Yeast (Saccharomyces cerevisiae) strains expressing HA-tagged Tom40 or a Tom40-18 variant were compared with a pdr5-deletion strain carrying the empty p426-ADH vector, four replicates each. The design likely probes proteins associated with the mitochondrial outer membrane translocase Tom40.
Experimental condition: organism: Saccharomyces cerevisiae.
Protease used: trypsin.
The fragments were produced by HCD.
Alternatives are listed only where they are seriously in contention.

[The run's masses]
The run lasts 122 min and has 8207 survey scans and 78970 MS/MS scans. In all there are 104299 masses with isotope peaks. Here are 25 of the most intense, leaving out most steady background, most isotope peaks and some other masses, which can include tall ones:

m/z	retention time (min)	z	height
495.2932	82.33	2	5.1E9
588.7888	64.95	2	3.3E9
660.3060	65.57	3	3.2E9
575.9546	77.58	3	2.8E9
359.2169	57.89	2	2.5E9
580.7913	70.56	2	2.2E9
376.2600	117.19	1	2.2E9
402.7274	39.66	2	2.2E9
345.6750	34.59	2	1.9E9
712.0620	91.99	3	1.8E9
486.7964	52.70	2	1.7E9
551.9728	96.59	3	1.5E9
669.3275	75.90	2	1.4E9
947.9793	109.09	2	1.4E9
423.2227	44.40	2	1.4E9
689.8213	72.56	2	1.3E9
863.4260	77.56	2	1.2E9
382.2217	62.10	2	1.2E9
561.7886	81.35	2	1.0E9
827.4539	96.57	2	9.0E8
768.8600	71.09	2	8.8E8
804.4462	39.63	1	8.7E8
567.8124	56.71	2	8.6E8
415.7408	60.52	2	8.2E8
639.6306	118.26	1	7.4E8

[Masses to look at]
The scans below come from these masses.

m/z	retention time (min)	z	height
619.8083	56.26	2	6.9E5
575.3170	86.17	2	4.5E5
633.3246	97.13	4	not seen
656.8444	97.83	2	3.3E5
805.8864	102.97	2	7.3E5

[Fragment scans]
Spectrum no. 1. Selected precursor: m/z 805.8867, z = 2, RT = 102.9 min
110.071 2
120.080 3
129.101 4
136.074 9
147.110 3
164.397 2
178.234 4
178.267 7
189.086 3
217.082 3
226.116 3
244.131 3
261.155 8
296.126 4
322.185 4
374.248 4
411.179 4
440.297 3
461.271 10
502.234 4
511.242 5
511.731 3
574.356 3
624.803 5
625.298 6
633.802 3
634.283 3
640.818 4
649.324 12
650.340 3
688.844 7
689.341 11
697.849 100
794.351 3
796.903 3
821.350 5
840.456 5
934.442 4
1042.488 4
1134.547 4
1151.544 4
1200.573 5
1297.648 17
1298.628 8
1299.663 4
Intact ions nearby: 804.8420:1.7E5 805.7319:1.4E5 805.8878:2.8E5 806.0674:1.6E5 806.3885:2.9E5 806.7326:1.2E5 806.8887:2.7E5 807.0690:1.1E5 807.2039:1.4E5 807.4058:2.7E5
Fragment ions:
y13++ 697.85
y12+ 1297.65
y12++ 649.32
y13-NH3++ 689.34
y4+ 461.27
y2+ 261.16
y13-H2O++ 688.84
y11+ 1200.57
y7+ 840.46
y1-H2O+ 129.10
b3-H2O+ 296.13
y5+ 574.36
a2+ 189.09
b2+ 217.08
y1+ 147.11
y2-NH3+ 244.13
imm H 110.07
Possible identities: {"DTPPGTSDEHISINK": 0.99}

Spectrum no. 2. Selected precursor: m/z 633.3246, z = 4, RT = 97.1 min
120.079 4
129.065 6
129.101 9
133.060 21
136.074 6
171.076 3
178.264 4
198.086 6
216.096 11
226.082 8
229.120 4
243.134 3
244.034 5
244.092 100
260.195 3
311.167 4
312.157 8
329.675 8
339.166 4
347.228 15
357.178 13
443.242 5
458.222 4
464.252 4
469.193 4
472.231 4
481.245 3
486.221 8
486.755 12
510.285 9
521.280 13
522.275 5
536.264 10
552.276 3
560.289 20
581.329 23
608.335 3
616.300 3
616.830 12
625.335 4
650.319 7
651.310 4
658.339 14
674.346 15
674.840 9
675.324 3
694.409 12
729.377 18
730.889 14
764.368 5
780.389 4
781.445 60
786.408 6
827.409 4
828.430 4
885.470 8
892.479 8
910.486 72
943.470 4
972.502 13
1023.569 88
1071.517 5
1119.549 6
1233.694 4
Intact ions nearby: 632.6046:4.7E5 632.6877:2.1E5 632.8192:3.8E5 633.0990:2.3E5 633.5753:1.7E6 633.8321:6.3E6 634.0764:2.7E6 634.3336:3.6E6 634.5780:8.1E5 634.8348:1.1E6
Fragment ions: none made
Possible identities: none found
A peptide near this m/z would explain some peaks: LKDNHATYQLDLFSGVAHGFAAR [z=4] - y5+ 521.28, y6+ 658.34, y7+ 729.38, y9+ 885.47, b8+ 943.47, y10+ 972.50, b9+ 1071.52

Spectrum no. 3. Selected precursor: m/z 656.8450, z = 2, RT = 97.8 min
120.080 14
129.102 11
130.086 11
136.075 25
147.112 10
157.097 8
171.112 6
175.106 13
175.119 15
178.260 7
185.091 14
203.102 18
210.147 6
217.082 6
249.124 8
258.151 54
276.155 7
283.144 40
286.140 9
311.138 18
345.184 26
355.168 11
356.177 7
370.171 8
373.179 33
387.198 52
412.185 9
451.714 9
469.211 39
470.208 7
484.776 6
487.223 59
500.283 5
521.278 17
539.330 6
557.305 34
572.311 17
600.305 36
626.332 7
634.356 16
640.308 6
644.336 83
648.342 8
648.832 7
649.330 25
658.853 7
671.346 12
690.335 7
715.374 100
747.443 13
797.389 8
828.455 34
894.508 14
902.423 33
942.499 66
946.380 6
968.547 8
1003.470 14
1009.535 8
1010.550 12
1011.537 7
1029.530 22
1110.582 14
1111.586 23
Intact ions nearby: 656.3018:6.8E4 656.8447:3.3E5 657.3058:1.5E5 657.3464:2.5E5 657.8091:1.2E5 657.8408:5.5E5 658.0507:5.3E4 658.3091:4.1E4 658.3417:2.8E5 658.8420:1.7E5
Fragment ions:
b2+ 203.10
y4+ 521.28
y5+ 634.36
imm F 120.08
y9+ 1110.58
b2-H2O+ 185.09
y7+ 894.51
a2+ 175.11
y6+ 747.44
y1-H2O+ 129.10
y1-NH3+ 130.09
y1+ 147.11
b3-H2O+ 286.14
y8+ 1009.54
a3+ 276.16
Possible identities: {"TTTDFLLC[+71.0371]SLK": 0.90}

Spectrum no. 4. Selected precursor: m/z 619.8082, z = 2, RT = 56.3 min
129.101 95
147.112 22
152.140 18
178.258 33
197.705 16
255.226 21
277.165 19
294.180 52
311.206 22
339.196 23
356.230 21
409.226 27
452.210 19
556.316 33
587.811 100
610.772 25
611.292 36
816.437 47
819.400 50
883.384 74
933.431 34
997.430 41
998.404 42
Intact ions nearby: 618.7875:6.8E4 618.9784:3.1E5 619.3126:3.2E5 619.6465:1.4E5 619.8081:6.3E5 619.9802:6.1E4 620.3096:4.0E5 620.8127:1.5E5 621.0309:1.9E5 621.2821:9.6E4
Fragment ions:
parent-CH4SO++ 587.81
y1-H2O+ 129.10
y7+ 883.38
y2+ 294.18
y8+ 997.43
parent-NH3++ 611.29
y8-CH4SO+ 933.43
y1+ 147.11
b3+ 356.23
Possible identities: {"KLNPM[Oxidation]ESEFK": 0.90}

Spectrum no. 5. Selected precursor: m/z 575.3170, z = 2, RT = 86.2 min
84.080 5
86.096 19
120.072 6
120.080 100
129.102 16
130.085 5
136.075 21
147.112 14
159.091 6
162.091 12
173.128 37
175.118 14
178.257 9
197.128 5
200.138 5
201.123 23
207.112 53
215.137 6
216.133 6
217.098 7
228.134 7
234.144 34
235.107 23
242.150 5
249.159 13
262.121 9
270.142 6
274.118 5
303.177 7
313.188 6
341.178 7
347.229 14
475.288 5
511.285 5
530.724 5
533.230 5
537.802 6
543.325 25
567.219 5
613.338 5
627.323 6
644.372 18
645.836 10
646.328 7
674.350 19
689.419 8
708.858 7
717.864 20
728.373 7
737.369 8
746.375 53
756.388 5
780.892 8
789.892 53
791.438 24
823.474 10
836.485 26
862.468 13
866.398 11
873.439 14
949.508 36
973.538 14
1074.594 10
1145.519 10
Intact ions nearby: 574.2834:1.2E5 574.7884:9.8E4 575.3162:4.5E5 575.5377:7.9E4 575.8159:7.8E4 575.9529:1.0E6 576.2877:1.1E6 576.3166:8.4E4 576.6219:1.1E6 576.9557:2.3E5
Fragment ions:
imm F 120.08
a2+ 173.13
y9+ 949.51
y5+ 543.33
y7+ 791.44
b2+ 201.12
imm L/I 86.10
y6+ 644.37
y1+ 175.12
y8+ 862.47
b4-H2O+ 341.18
b3-H2O+ 270.14
Possible identities: {"SLSAFTPSALR": 0.99}

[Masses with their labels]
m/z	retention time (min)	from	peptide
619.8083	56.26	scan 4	KLNPM[Oxidation]ESEFK
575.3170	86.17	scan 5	SLSAFTPSALR
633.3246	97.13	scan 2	unknown
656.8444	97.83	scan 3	TTTDFLLC[+71.0371]SLK
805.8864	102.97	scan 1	DTPPGTSDEHISINK